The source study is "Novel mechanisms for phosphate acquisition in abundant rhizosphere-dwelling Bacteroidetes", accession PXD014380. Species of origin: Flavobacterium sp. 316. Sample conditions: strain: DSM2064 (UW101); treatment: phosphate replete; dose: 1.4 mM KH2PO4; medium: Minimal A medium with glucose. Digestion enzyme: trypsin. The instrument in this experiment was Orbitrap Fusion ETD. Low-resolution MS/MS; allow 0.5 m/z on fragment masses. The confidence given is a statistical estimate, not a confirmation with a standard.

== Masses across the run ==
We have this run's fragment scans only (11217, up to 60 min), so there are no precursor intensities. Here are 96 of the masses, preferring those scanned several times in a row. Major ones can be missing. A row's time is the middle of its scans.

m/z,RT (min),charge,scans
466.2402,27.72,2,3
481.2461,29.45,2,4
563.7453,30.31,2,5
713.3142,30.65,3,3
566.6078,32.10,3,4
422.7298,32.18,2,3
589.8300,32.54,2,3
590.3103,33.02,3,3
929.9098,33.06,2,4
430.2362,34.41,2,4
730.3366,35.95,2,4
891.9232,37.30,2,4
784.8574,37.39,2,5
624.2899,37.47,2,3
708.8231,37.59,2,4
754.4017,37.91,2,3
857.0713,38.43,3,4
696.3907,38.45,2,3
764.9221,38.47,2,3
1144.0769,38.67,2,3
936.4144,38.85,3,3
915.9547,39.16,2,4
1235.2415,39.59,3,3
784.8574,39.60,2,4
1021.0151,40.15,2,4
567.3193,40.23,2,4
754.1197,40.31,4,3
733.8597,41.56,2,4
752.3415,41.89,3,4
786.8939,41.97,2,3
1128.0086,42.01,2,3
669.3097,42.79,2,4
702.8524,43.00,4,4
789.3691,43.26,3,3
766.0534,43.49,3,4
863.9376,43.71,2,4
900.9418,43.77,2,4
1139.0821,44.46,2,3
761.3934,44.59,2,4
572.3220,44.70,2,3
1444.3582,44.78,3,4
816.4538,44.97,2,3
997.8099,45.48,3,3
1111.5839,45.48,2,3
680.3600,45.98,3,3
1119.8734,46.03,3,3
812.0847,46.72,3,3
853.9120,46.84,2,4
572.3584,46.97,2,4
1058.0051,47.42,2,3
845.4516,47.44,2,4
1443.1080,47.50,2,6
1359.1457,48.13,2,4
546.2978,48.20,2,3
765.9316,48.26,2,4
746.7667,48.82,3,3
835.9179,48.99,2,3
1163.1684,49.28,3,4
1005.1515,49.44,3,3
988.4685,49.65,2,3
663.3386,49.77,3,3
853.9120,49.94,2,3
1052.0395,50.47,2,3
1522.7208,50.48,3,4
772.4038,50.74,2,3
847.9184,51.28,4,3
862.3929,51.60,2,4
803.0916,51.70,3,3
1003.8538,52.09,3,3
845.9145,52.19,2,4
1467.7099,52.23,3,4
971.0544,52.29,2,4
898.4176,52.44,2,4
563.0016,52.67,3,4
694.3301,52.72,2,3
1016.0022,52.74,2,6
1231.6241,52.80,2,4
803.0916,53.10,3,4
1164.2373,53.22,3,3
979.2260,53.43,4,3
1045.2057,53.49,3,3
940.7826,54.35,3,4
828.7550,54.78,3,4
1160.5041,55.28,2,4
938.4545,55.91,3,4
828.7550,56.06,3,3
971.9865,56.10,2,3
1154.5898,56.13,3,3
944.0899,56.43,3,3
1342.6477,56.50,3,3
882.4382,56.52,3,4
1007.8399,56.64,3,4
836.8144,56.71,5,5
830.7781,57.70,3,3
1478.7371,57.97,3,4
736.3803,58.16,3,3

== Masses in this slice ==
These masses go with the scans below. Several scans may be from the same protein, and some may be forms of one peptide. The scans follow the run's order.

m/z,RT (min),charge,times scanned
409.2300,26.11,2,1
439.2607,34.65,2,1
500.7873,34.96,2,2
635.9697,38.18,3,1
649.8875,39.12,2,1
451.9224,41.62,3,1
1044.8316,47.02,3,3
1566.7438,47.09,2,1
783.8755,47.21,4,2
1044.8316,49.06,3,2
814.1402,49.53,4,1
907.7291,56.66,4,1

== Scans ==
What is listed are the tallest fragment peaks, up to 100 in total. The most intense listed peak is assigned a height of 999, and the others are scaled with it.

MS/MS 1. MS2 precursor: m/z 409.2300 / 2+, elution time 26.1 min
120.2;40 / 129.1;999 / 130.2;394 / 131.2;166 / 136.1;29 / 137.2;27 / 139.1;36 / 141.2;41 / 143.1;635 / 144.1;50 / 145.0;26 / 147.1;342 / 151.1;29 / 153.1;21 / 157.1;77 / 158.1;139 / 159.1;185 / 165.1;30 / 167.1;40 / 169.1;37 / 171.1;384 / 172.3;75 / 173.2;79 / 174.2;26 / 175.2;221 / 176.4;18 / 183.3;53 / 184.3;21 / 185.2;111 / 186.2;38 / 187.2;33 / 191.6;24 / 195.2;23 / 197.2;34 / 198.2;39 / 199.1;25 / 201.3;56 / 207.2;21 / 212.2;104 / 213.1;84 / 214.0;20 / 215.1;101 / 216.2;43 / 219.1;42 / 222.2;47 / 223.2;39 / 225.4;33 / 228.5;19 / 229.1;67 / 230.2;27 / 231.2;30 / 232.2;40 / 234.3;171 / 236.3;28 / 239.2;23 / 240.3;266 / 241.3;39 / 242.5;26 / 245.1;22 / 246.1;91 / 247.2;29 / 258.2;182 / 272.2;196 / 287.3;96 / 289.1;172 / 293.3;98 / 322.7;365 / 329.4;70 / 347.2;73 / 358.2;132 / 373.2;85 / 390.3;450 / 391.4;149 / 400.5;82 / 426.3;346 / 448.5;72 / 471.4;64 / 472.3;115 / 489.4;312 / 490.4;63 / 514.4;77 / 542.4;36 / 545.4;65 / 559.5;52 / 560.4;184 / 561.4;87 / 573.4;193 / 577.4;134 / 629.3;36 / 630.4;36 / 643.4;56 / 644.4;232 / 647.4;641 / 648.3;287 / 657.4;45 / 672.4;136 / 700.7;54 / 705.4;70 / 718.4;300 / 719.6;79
Matches:
1. VASAVTGGR - 99%
Source protein: Por secretion system C-terminal sorting domain-containing protein (SAMN02927916_4105, A0ABY0M1U6, Flavobacterium anhuiense)
Peak labels: 143.1 is a2+, 153.1 is b2-H2O+, 157.1 is y1-H2O+, 171.1 is b2+, 175.2 is y1+, 215.1 is y2-NH3+, 232.2 is y2+, 258.2 is b3+, 272.2 is y3-NH3+, 289.1 is y3+, 390.3 is y4+, 391.4 is y4+ isotope, 400.5 is p-H2O++, 472.3 is y5-NH3+, 489.4 is y5+, 490.4 is y5+ isotope, 560.4 is y6+, 561.4 is y6+ isotope, 629.3 is y7-H2O+, 630.4 is y7-NH3+, 643.4 is b8+, 647.4 is y7+, 648.3 is y7+ isotope, 718.4 is y8+, 719.6 is y8+ isotope

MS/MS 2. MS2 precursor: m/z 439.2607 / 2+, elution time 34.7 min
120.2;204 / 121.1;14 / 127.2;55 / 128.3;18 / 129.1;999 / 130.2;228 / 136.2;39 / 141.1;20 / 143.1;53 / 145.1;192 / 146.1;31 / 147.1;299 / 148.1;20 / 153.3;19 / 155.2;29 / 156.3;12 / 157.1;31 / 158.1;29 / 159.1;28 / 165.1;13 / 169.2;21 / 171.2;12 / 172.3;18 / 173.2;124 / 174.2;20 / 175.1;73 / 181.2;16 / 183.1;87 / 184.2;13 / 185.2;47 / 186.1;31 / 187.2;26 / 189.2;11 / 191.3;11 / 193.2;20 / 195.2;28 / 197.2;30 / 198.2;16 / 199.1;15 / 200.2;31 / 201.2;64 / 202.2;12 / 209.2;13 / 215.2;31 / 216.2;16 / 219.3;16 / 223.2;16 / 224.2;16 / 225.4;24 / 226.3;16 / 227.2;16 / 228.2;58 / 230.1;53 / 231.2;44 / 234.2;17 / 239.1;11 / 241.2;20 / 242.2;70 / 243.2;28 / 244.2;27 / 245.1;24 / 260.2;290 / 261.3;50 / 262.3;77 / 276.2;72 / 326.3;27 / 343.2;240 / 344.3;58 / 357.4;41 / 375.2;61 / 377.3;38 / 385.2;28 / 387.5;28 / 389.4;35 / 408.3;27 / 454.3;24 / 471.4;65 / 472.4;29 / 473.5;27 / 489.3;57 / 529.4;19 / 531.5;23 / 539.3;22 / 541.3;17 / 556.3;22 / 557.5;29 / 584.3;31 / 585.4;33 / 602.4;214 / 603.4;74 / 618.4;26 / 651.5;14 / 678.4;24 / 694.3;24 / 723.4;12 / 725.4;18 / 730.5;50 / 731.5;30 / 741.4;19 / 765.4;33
Matches:
1. FKLNDLK - 90%
Source protein: Tetratricopeptide repeat protein (NU08_3291, A0A444VVU1, Flavobacterium anhuiense)
Peak labels: 129.1 is y1-H2O+, 147.1 is y1+, 242.2 is y2-H2O+, 260.2 is y2+, 276.2 is b2+, 375.2 is y3+, 389.4 is b3+, 489.3 is y4+, 585.4 is y5-NH3+, 602.4 is y5+, 603.4 is y5+ isotope, 618.4 is b5+, 730.5 is y6+

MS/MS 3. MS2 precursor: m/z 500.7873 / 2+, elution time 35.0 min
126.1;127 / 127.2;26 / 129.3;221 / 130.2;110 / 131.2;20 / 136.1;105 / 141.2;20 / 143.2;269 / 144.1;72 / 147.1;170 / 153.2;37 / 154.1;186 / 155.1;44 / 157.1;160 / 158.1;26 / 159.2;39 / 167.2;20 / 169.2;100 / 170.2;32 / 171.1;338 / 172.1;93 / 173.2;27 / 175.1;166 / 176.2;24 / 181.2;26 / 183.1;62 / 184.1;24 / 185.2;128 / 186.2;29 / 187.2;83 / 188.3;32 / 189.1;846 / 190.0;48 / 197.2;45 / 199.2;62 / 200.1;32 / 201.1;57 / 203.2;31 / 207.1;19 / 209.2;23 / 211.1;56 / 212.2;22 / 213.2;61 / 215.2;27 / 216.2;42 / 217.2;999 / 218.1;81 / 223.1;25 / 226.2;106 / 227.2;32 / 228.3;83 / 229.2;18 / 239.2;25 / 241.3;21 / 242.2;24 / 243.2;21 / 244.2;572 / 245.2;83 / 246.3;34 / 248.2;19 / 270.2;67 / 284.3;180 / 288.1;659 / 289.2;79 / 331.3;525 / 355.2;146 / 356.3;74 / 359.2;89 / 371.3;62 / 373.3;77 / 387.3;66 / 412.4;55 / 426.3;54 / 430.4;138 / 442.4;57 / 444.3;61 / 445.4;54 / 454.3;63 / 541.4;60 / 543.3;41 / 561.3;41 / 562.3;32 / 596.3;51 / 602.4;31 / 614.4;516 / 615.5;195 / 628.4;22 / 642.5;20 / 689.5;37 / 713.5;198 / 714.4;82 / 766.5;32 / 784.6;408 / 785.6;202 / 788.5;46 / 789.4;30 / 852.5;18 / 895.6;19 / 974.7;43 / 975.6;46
Matches:
1. SEAVLAVSPK - 99%
Source protein: ATP phosphoribosyltransferase (hisG, A0A444VYC7, Flavobacterium anhuiense)
Peak labels: 129.3 is y1-H2O+, 147.1 is y1+, 189.1 is a2+, 199.2 is b2-H2O+, 217.2 is b2+, 226.2 is y2-H2O+, 244.2 is y2+, 270.2 is b3-H2O+, 288.1 is b3+, 331.3 is y3+, 359.2 is a4+, 387.3 is b4+, 412.4 is y4-H2O+, 430.4 is y4+, 614.4 is y6+, 615.5 is y6+ isotope, 713.5 is y7+, 714.4 is y7+ isotope, 766.5 is y8-H2O+, 784.6 is y8+, 785.6 is y8+ isotope, 895.6 is y9-H2O+

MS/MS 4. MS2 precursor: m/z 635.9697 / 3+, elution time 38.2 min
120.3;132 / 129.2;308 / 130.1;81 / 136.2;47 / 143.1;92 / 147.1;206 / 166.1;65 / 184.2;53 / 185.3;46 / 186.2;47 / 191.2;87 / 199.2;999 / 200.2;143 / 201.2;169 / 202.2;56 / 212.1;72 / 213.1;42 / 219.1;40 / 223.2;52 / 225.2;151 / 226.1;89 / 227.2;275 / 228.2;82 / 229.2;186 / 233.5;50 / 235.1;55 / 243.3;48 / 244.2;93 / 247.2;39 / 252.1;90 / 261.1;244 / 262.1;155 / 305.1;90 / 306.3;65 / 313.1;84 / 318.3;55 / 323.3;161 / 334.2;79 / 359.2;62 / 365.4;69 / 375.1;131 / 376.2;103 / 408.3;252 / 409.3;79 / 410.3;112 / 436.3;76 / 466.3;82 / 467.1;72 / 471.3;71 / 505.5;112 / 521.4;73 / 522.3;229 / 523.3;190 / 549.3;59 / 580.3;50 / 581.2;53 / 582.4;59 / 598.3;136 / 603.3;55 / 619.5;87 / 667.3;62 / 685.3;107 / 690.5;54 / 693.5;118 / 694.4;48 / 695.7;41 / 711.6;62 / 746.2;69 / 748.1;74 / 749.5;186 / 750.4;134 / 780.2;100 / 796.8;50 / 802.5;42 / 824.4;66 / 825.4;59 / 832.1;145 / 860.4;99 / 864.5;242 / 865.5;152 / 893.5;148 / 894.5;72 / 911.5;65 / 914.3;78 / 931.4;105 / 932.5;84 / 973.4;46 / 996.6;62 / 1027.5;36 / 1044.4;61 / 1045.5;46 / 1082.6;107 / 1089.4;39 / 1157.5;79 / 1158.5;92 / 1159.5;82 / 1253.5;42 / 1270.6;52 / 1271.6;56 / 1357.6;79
Matches:
1. IIANHSGMSMDINNFNK - 99%
Source protein: Por secretion system C-terminal sorting domain-containing protein (SAMN02927916_4105, A0ABY0M1U6, Flavobacterium anhuiense)
Peak labels: 120.3 is imm(F), 129.2 is y1-H2O+, 147.1 is y1+, 199.2 is a2+, 227.2 is b2+, 243.3 is y2-H2O+, 244.2 is y2-NH3+, 261.1 is y2+, 408.3 is y3+, 409.3 is y3+ isotope, 522.3 is y4+, 549.3 is b5+, 598.3 is y10-H2O++ or y16+++, 748.1 is y13++, 749.5 is y6+, 824.4 is b8+, 864.5 is y7+, 865.5 is y7+ isotope, 893.5 is b9-H2O+, 894.5 is b9-H2O+ isotope, 911.5 is b9+, 1082.6 is y9+, 1157.5 is b11+, 1357.6 is y12+

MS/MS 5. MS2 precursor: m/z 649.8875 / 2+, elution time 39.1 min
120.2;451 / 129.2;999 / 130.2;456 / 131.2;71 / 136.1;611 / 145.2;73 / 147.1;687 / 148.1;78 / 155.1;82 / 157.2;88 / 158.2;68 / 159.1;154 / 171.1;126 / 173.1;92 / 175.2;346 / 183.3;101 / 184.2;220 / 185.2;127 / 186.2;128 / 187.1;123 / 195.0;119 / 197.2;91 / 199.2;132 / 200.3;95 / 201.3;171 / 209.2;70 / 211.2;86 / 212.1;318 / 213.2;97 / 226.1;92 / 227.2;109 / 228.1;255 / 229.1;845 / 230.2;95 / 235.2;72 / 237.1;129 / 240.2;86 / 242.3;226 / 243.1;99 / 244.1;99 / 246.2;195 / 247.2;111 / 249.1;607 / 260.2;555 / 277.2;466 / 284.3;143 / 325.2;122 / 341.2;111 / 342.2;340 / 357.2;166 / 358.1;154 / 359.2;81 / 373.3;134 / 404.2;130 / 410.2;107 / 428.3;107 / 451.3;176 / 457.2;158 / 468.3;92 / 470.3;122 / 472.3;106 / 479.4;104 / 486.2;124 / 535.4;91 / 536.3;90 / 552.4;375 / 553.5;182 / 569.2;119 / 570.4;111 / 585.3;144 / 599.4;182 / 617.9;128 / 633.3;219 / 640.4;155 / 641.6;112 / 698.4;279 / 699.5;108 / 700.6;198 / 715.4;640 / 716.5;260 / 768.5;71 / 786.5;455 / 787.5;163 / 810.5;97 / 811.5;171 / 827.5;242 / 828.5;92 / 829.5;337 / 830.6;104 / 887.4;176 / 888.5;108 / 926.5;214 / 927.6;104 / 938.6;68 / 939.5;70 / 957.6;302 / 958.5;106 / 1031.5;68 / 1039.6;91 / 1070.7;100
Matches:
1. NNLKEVEVILK - 99%
Source protein: ATP phosphoribosyltransferase (hisG, A0A444VYC7, Flavobacterium anhuiense)
Peak labels: 129.2 is y1-H2O+, 147.1 is y1+, 211.2 is b2-H2O+, 212.1 is b2-NH3+, 229.1 is b2+, 260.2 is y2+, 325.2 is b3-NH3+, 342.2 is b3+, 373.3 is y3+, 470.3 is b4+, 472.3 is y4+, 479.4 is y8++, 599.4 is b5+, 698.4 is b6+, 699.5 is b6+ isotope, 700.6 is y6+, 811.5 is y7-H2O+, 827.5 is b7+, 828.5 is b7+ isotope, 829.5 is y7+, 830.6 is y7+ isotope, 926.5 is b8+, 927.6 is b8+ isotope, 939.5 is y8-H2O+, 957.6 is y8+, 958.5 is y8+ isotope, 1039.6 is b9+, 1070.7 is y9+

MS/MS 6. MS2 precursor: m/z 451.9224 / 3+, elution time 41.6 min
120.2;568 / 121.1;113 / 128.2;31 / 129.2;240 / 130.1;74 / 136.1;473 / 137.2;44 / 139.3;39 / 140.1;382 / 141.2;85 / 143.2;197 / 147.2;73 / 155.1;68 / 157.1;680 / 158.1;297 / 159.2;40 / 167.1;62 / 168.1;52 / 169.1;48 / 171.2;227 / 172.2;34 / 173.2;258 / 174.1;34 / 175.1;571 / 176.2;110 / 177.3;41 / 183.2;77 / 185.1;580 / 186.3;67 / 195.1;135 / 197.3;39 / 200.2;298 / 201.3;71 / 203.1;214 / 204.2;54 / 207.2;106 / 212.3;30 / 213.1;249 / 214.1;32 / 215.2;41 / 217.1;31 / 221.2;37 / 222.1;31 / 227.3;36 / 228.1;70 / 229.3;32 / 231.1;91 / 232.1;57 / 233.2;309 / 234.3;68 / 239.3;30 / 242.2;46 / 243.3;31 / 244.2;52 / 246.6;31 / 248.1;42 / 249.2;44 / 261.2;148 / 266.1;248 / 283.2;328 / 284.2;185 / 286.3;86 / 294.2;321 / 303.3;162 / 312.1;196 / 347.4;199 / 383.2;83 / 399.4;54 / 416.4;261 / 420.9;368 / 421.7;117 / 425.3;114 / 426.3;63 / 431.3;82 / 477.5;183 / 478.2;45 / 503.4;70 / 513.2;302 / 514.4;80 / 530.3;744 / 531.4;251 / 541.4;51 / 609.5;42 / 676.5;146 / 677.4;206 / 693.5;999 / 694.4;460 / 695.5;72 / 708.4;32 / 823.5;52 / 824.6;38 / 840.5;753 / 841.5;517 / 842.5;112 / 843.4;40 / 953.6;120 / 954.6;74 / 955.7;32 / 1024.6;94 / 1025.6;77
Matches:
1. ALSQLFLYKDR - 65%
2. ALSQLFYLKDR - 10%
These differ by one swap of neighbours.
Source protein: Uncharacterized protein (EJB19_12725, A0AA94F119, Flavobacterium columnare), if the peptide is right
Peak labels for the first candidate: 120.2 is imm(F), 136.1 is imm(Y), 157.1 is y1-H2O+ or a2+, 167.1 is b2-H2O+, 175.1 is y1+, 185.1 is b2+, 244.2 is a3+, 383.2 is b4-NH3+, 513.2 is b5+, 514.4 is b5+ isotope, 677.4 is y5-NH3+

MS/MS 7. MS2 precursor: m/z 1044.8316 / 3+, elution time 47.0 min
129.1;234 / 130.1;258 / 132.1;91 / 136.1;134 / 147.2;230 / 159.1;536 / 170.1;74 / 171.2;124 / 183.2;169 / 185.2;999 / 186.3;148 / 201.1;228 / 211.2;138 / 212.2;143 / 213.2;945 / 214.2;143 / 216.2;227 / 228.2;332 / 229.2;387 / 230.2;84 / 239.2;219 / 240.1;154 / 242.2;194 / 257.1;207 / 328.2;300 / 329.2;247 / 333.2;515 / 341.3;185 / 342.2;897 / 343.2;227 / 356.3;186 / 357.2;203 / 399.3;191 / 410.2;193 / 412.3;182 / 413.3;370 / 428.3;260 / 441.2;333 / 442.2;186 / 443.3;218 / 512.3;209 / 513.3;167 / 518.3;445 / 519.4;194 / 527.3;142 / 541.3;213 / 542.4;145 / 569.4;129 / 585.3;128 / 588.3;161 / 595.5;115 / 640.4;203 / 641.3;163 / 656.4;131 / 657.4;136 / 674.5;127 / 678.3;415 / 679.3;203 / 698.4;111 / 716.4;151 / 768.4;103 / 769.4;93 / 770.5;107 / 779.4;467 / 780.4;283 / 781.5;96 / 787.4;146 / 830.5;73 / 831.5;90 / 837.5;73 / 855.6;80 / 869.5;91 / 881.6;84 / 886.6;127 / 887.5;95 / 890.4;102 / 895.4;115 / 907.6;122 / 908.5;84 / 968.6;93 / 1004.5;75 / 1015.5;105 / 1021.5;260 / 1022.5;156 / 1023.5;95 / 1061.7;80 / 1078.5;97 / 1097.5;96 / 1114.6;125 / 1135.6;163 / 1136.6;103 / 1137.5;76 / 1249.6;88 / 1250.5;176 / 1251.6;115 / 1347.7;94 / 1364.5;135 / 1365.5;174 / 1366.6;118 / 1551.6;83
Matches:
1. IVEVAGASTASGAIVQQWDNNNQTC[+57.0215]GQWK - 99%
Source protein: Por secretion system C-terminal sorting domain-containing protein (SAMN02927916_4105, A0ABY0M1U6, Flavobacterium anhuiense)
Peak labels: 129.1 is y1-H2O+, 130.1 is y1-NH3+, 147.2 is y1+, 159.1 is imm(W), 185.2 is a2+, 213.2 is b2+, 333.2 is y2+, 342.2 is b3+, 413.3 is a4+, 441.2 is b4+, 512.3 is b5+, 518.3 is y4+, 519.4 is y4+ isotope, 541.3 is a6+, 569.4 is b6+, 640.4 is b7+, 678.3 is y5+, 679.3 is y5+ isotope, 779.4 is y6+, 780.4 is y6+ isotope, 890.4 is y7-NH3+, 1004.5 is y8-NH3+, 1015.5 is a12+, 1021.5 is y8+, 1022.5 is y8+ isotope, 1114.6 is b13+, 1135.6 is y9+, 1136.6 is y9+ isotope, 1249.6 is y10+, 1364.5 is y11+

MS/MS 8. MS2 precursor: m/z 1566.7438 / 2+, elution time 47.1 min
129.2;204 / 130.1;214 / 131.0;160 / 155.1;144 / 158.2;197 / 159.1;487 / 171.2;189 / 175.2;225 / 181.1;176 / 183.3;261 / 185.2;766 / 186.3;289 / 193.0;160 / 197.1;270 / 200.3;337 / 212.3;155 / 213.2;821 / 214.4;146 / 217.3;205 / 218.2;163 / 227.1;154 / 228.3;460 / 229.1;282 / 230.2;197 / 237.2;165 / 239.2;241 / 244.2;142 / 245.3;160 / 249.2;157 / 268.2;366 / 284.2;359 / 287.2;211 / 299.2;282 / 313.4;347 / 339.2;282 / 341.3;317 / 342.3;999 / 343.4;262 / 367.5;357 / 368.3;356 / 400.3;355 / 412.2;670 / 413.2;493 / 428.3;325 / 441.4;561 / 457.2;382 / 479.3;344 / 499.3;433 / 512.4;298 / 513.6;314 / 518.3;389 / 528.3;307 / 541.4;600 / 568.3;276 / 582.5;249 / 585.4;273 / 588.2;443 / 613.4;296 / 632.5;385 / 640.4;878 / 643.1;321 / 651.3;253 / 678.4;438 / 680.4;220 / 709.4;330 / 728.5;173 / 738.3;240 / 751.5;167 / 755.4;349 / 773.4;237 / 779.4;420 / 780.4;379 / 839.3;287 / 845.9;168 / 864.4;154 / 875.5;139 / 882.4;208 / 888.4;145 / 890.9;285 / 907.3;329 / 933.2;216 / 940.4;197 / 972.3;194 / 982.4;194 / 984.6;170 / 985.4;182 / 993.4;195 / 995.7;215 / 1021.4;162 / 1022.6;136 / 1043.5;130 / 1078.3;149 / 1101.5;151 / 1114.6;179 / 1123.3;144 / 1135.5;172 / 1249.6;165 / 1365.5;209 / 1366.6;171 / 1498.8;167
Same neutral mass as scan 7, in a different charge state and at about the same time. The peaks in common include scan 7's b7+, b13+, y4+, y5+, y6+, y8+, y9+ and y10+.
Matches:
1. IVEVAGASTASGAIVQQWDNNNQTC[+57.0215]GQWK - 99%
Source protein: Por secretion system C-terminal sorting domain-containing protein (SAMN02927916_4105, A0ABY0M1U6, Flavobacterium anhuiense)
Peak labels: 129.2 is y1-H2O+, 130.1 is y1-NH3+, 159.1 is imm(W), 185.2 is a2+, 213.2 is b2+, 342.3 is b3+, 441.4 is b4+, 512.4 is b5+, 518.3 is y4+, 541.4 is a6+, 640.4 is b7+, 678.4 is y5+, 709.4 is b8-H2O+, 779.4 is y6+, 1021.4 is y8+, 1043.5 is b12+, 1114.6 is b13+, 1135.5 is y9+, 1249.6 is y10+

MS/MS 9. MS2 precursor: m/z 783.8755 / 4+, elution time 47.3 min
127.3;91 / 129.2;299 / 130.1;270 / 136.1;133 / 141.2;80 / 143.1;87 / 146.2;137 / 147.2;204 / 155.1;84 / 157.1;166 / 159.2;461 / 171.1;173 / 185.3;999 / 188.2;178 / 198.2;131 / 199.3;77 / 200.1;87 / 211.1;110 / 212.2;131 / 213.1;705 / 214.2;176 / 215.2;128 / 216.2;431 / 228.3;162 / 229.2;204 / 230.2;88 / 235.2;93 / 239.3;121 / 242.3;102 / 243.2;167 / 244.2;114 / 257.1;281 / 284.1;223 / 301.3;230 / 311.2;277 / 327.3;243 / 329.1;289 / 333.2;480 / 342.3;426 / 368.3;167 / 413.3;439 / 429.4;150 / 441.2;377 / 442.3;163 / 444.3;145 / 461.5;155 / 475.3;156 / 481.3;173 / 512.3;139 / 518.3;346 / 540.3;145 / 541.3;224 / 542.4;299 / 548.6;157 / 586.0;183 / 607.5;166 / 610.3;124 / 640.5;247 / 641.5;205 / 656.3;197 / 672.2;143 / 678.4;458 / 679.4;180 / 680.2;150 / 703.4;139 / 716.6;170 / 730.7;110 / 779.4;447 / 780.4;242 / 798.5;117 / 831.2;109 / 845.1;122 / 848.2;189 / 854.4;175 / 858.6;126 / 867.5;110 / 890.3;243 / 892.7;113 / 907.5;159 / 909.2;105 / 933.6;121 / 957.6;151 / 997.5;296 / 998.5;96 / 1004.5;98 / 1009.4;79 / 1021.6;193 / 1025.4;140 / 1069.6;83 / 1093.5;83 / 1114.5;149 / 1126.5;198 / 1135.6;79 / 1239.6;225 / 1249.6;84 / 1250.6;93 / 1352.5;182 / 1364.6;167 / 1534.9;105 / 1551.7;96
Same neutral mass as scan 7, in a different charge state and at about the same time. Recurring here: that scan's y2+, y4+, y5+, y6+, y8+, y9+, y10+ and y11+.
Matches:
1. IVEVAGASTASGAIVQQWDNNNQTC[+57.0215]GQWK - 99%
Source protein: Por secretion system C-terminal sorting domain-containing protein (SAMN02927916_4105, A0ABY0M1U6, Flavobacterium anhuiense)
Peak labels: 129.2 is y1-H2O+, 147.2 is y1+, 159.2 is imm(W), 185.3 is a2+, 213.1 is b2+, 333.2 is y2+, 342.3 is b3+, 441.2 is b4+, 461.5 is y3+, 512.3 is b5+, 518.3 is y4+, 640.5 is b7+, 678.4 is y5+, 679.4 is y5+ isotope, 779.4 is y6+, 780.4 is y6+ isotope, 907.5 is y7+, 1004.5 is y8-NH3+, 1021.6 is y8+, 1114.5 is b13+, 1135.6 is y9+, 1249.6 is y10+, 1364.6 is y11+

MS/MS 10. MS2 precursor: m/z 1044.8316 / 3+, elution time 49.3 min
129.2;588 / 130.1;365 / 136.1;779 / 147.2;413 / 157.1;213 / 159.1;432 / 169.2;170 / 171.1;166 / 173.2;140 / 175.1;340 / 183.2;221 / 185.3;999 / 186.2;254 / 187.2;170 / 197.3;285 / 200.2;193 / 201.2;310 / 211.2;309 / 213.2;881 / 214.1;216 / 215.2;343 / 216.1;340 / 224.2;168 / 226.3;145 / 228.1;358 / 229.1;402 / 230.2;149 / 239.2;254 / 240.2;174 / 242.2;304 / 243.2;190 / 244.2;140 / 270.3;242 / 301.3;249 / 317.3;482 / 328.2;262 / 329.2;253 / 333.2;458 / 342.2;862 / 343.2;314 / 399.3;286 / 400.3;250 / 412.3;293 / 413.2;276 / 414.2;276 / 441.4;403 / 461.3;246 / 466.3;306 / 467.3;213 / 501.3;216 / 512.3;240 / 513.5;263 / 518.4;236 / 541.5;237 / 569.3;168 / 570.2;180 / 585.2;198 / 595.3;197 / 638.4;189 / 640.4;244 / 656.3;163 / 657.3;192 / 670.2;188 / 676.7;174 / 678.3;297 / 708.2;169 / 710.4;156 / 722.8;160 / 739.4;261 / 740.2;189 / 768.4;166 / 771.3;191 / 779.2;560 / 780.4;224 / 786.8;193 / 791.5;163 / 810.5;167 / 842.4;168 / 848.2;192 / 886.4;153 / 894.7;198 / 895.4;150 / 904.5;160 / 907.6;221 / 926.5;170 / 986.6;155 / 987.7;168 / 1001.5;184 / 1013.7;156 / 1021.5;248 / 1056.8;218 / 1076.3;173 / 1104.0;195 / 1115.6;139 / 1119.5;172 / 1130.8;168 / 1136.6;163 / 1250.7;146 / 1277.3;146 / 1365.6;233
The same precursor as scan 7, but 2 min later. Shared peaks include that scan's b6+, b7+, y1+, y2+, y4+, y5+, y6+ and y8+.
Matches:
1. IVEVAGASTASGAIVQQWDNNNQTC[+57.0215]GQWK - 99%
Source protein: Por secretion system C-terminal sorting domain-containing protein (SAMN02927916_4105, A0ABY0M1U6, Flavobacterium anhuiense)
Peak labels: 129.2 is y1-H2O+, 147.2 is y1+, 159.1 is imm(W), 185.3 is a2+, 213.2 is b2+, 333.2 is y2+, 342.2 is b3+, 441.4 is b4+, 461.3 is y3+, 501.3 is y4-NH3+, 512.3 is b5+, 518.4 is y4+, 569.3 is b6+, 640.4 is b7+, 678.3 is y5+, 779.2 is y6+, 986.6 is b11+, 1021.5 is y8+, 1056.8 is b21++

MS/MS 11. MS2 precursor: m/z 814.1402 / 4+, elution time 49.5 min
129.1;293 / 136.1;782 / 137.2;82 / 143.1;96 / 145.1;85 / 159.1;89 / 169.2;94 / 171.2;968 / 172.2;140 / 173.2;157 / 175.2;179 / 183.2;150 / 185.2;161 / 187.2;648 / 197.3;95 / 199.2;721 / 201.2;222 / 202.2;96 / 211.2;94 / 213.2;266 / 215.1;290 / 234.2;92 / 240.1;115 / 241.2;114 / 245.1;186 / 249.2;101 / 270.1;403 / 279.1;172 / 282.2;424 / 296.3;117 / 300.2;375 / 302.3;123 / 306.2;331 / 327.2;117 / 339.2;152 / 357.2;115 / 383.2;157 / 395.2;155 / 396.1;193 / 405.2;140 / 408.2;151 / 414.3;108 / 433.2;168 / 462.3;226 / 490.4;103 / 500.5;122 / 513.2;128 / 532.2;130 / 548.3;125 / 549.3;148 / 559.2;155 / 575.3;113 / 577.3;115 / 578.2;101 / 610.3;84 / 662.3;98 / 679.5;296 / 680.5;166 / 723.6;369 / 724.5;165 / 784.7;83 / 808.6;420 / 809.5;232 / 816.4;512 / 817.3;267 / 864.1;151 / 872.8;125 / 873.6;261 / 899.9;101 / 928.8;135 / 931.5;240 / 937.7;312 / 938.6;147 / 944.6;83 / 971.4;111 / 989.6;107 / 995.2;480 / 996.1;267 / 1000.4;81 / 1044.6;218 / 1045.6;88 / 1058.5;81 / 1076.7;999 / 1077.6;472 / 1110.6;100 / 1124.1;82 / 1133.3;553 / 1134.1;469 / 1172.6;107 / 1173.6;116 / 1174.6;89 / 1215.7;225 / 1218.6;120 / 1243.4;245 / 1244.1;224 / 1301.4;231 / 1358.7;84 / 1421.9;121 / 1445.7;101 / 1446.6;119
Matches:
1. VVTISGPDGYIYDEEGISGEKIDHMLEMR - 99%
Source protein: Glutamate dehydrogenase (NU08_1692, A0A444W0T0, Flavobacterium anhuiense)
Peak labels: 136.1 is imm(Y), 171.2 is a2+, 175.2 is y1+, 199.2 is b2+, 282.2 is b3-H2O+, 300.2 is b3+, 306.2 is y2+, 548.3 is y4+, 662.3 is y5-NH3+, 679.5 is y5+, 680.5 is y5+ isotope, 723.6 is y12++, 808.6 is y14++, 816.4 is y6+, 817.3 is y6+ isotope, 931.5 is y7+, 937.7 is y16++, 989.6 is b10+, 995.2 is y17++, 1044.6 is y8+, 1045.6 is y8+ isotope, 1076.7 is y18++, 1133.3 is y19++, 1172.6 is y9+, 1243.4 is y21++, 1358.7 is y11+, 1445.7 is y12+

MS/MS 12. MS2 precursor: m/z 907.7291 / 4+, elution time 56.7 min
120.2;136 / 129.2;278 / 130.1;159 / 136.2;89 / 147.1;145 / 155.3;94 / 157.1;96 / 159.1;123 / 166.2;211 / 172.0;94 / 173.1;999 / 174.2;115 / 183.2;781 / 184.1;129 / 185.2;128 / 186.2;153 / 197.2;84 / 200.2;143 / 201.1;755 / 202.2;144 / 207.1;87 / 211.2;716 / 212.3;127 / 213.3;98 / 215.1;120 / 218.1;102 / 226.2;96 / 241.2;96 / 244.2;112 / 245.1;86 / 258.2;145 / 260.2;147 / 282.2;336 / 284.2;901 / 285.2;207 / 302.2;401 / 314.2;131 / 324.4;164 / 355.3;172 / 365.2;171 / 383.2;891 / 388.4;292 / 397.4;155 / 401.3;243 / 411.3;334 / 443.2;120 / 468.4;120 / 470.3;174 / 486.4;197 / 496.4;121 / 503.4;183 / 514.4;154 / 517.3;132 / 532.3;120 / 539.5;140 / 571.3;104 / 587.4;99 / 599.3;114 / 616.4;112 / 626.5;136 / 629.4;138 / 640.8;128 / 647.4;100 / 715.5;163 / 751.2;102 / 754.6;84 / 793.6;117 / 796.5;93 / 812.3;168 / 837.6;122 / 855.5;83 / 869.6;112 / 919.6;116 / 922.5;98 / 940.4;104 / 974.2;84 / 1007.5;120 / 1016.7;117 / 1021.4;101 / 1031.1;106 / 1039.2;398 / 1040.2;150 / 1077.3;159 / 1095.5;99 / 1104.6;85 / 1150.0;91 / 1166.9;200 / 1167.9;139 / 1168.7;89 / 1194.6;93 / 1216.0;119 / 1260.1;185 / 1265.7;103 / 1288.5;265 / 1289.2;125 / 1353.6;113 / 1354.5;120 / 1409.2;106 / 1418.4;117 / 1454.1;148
Matches:
1. SLTVLPLAQEGWSSVHSVIDKDTFWDVIDQLK at M+1 - 98%
Source protein: ATP phosphoribosyltransferase (hisG, A0A444VYC7, Flavobacterium anhuiense)
Peak labels: 120.2 is imm(F), 147.1 is y1+, 159.1 is imm(W), 173.1 is a2+, 183.2 is b2-H2O+, 201.1 is b2+, 260.2 is y2+, 284.2 is b3-H2O+, 302.2 is b3+, 383.2 is b4-H2O+, 388.4 is y3+, 401.3 is b4+, 496.4 is b5-H2O+, 503.4 is y4+, 514.4 is b5+, 599.3 is y5-NH3+, 616.4 is y5+, 715.5 is y6+, 754.6 is y12++, 1016.7 is y8+, 1166.9 is y20++, 1288.5 is y22++

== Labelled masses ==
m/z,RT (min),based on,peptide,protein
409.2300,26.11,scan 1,VASAVTGGR,Por secretion system C-terminal sorting domain-containing protein (A0ABY0M1U6)
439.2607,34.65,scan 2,FKLNDLK,Tetratricopeptide repeat protein (A0A444VVU1)
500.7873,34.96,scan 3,SEAVLAVSPK,hisG
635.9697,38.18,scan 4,IIANHSGMSMDINNFNK,Por secretion system C-terminal sorting domain-containing protein (A0ABY0M1U6)
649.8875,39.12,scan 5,NNLKEVEVILK,hisG
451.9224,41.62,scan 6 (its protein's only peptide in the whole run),ALSQLFLYKDR (uncertain),"Uncharacterized protein (A0AA94F119), if the peptide is right (rests on one peptide)"
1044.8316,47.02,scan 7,IVEVAGASTASGAIVQQWDNNNQTC[+57.0215]GQWK,Por secretion system C-terminal sorting domain-containing protein (A0ABY0M1U6)
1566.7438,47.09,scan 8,IVEVAGASTASGAIVQQWDNNNQTC[+57.0215]GQWK,Por secretion system C-terminal sorting domain-containing protein (A0ABY0M1U6)
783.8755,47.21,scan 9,IVEVAGASTASGAIVQQWDNNNQTC[+57.0215]GQWK,Por secretion system C-terminal sorting domain-containing protein (A0ABY0M1U6)
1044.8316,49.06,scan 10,IVEVAGASTASGAIVQQWDNNNQTC[+57.0215]GQWK,Por secretion system C-terminal sorting domain-containing protein (A0ABY0M1U6)
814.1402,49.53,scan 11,VVTISGPDGYIYDEEGISGEKIDHMLEMR,Glutamate dehydrogenase (A0A444W0T0)
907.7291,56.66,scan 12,SLTVLPLAQEGWSSVHSVIDKDTFWDVIDQLK at M+1,hisG

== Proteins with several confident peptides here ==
- Scans 1, 4, 7, 8, 9 and 10: 3 peptides of Por secretion system C-terminal sorting domain-containing protein (SAMN02927916_4105, A0ABY0M1U6, Flavobacterium anhuiense). These scans cover residues 573-589, 628-656 and 722-730 of its 882 residues.
- Scans 3, 5 and 12: 3 peptides of ATP phosphoribosyltransferase (hisG, A0A444VYC7, Flavobacterium anhuiense). These scans cover residues 168-188 and 237-268 of its 285 residues.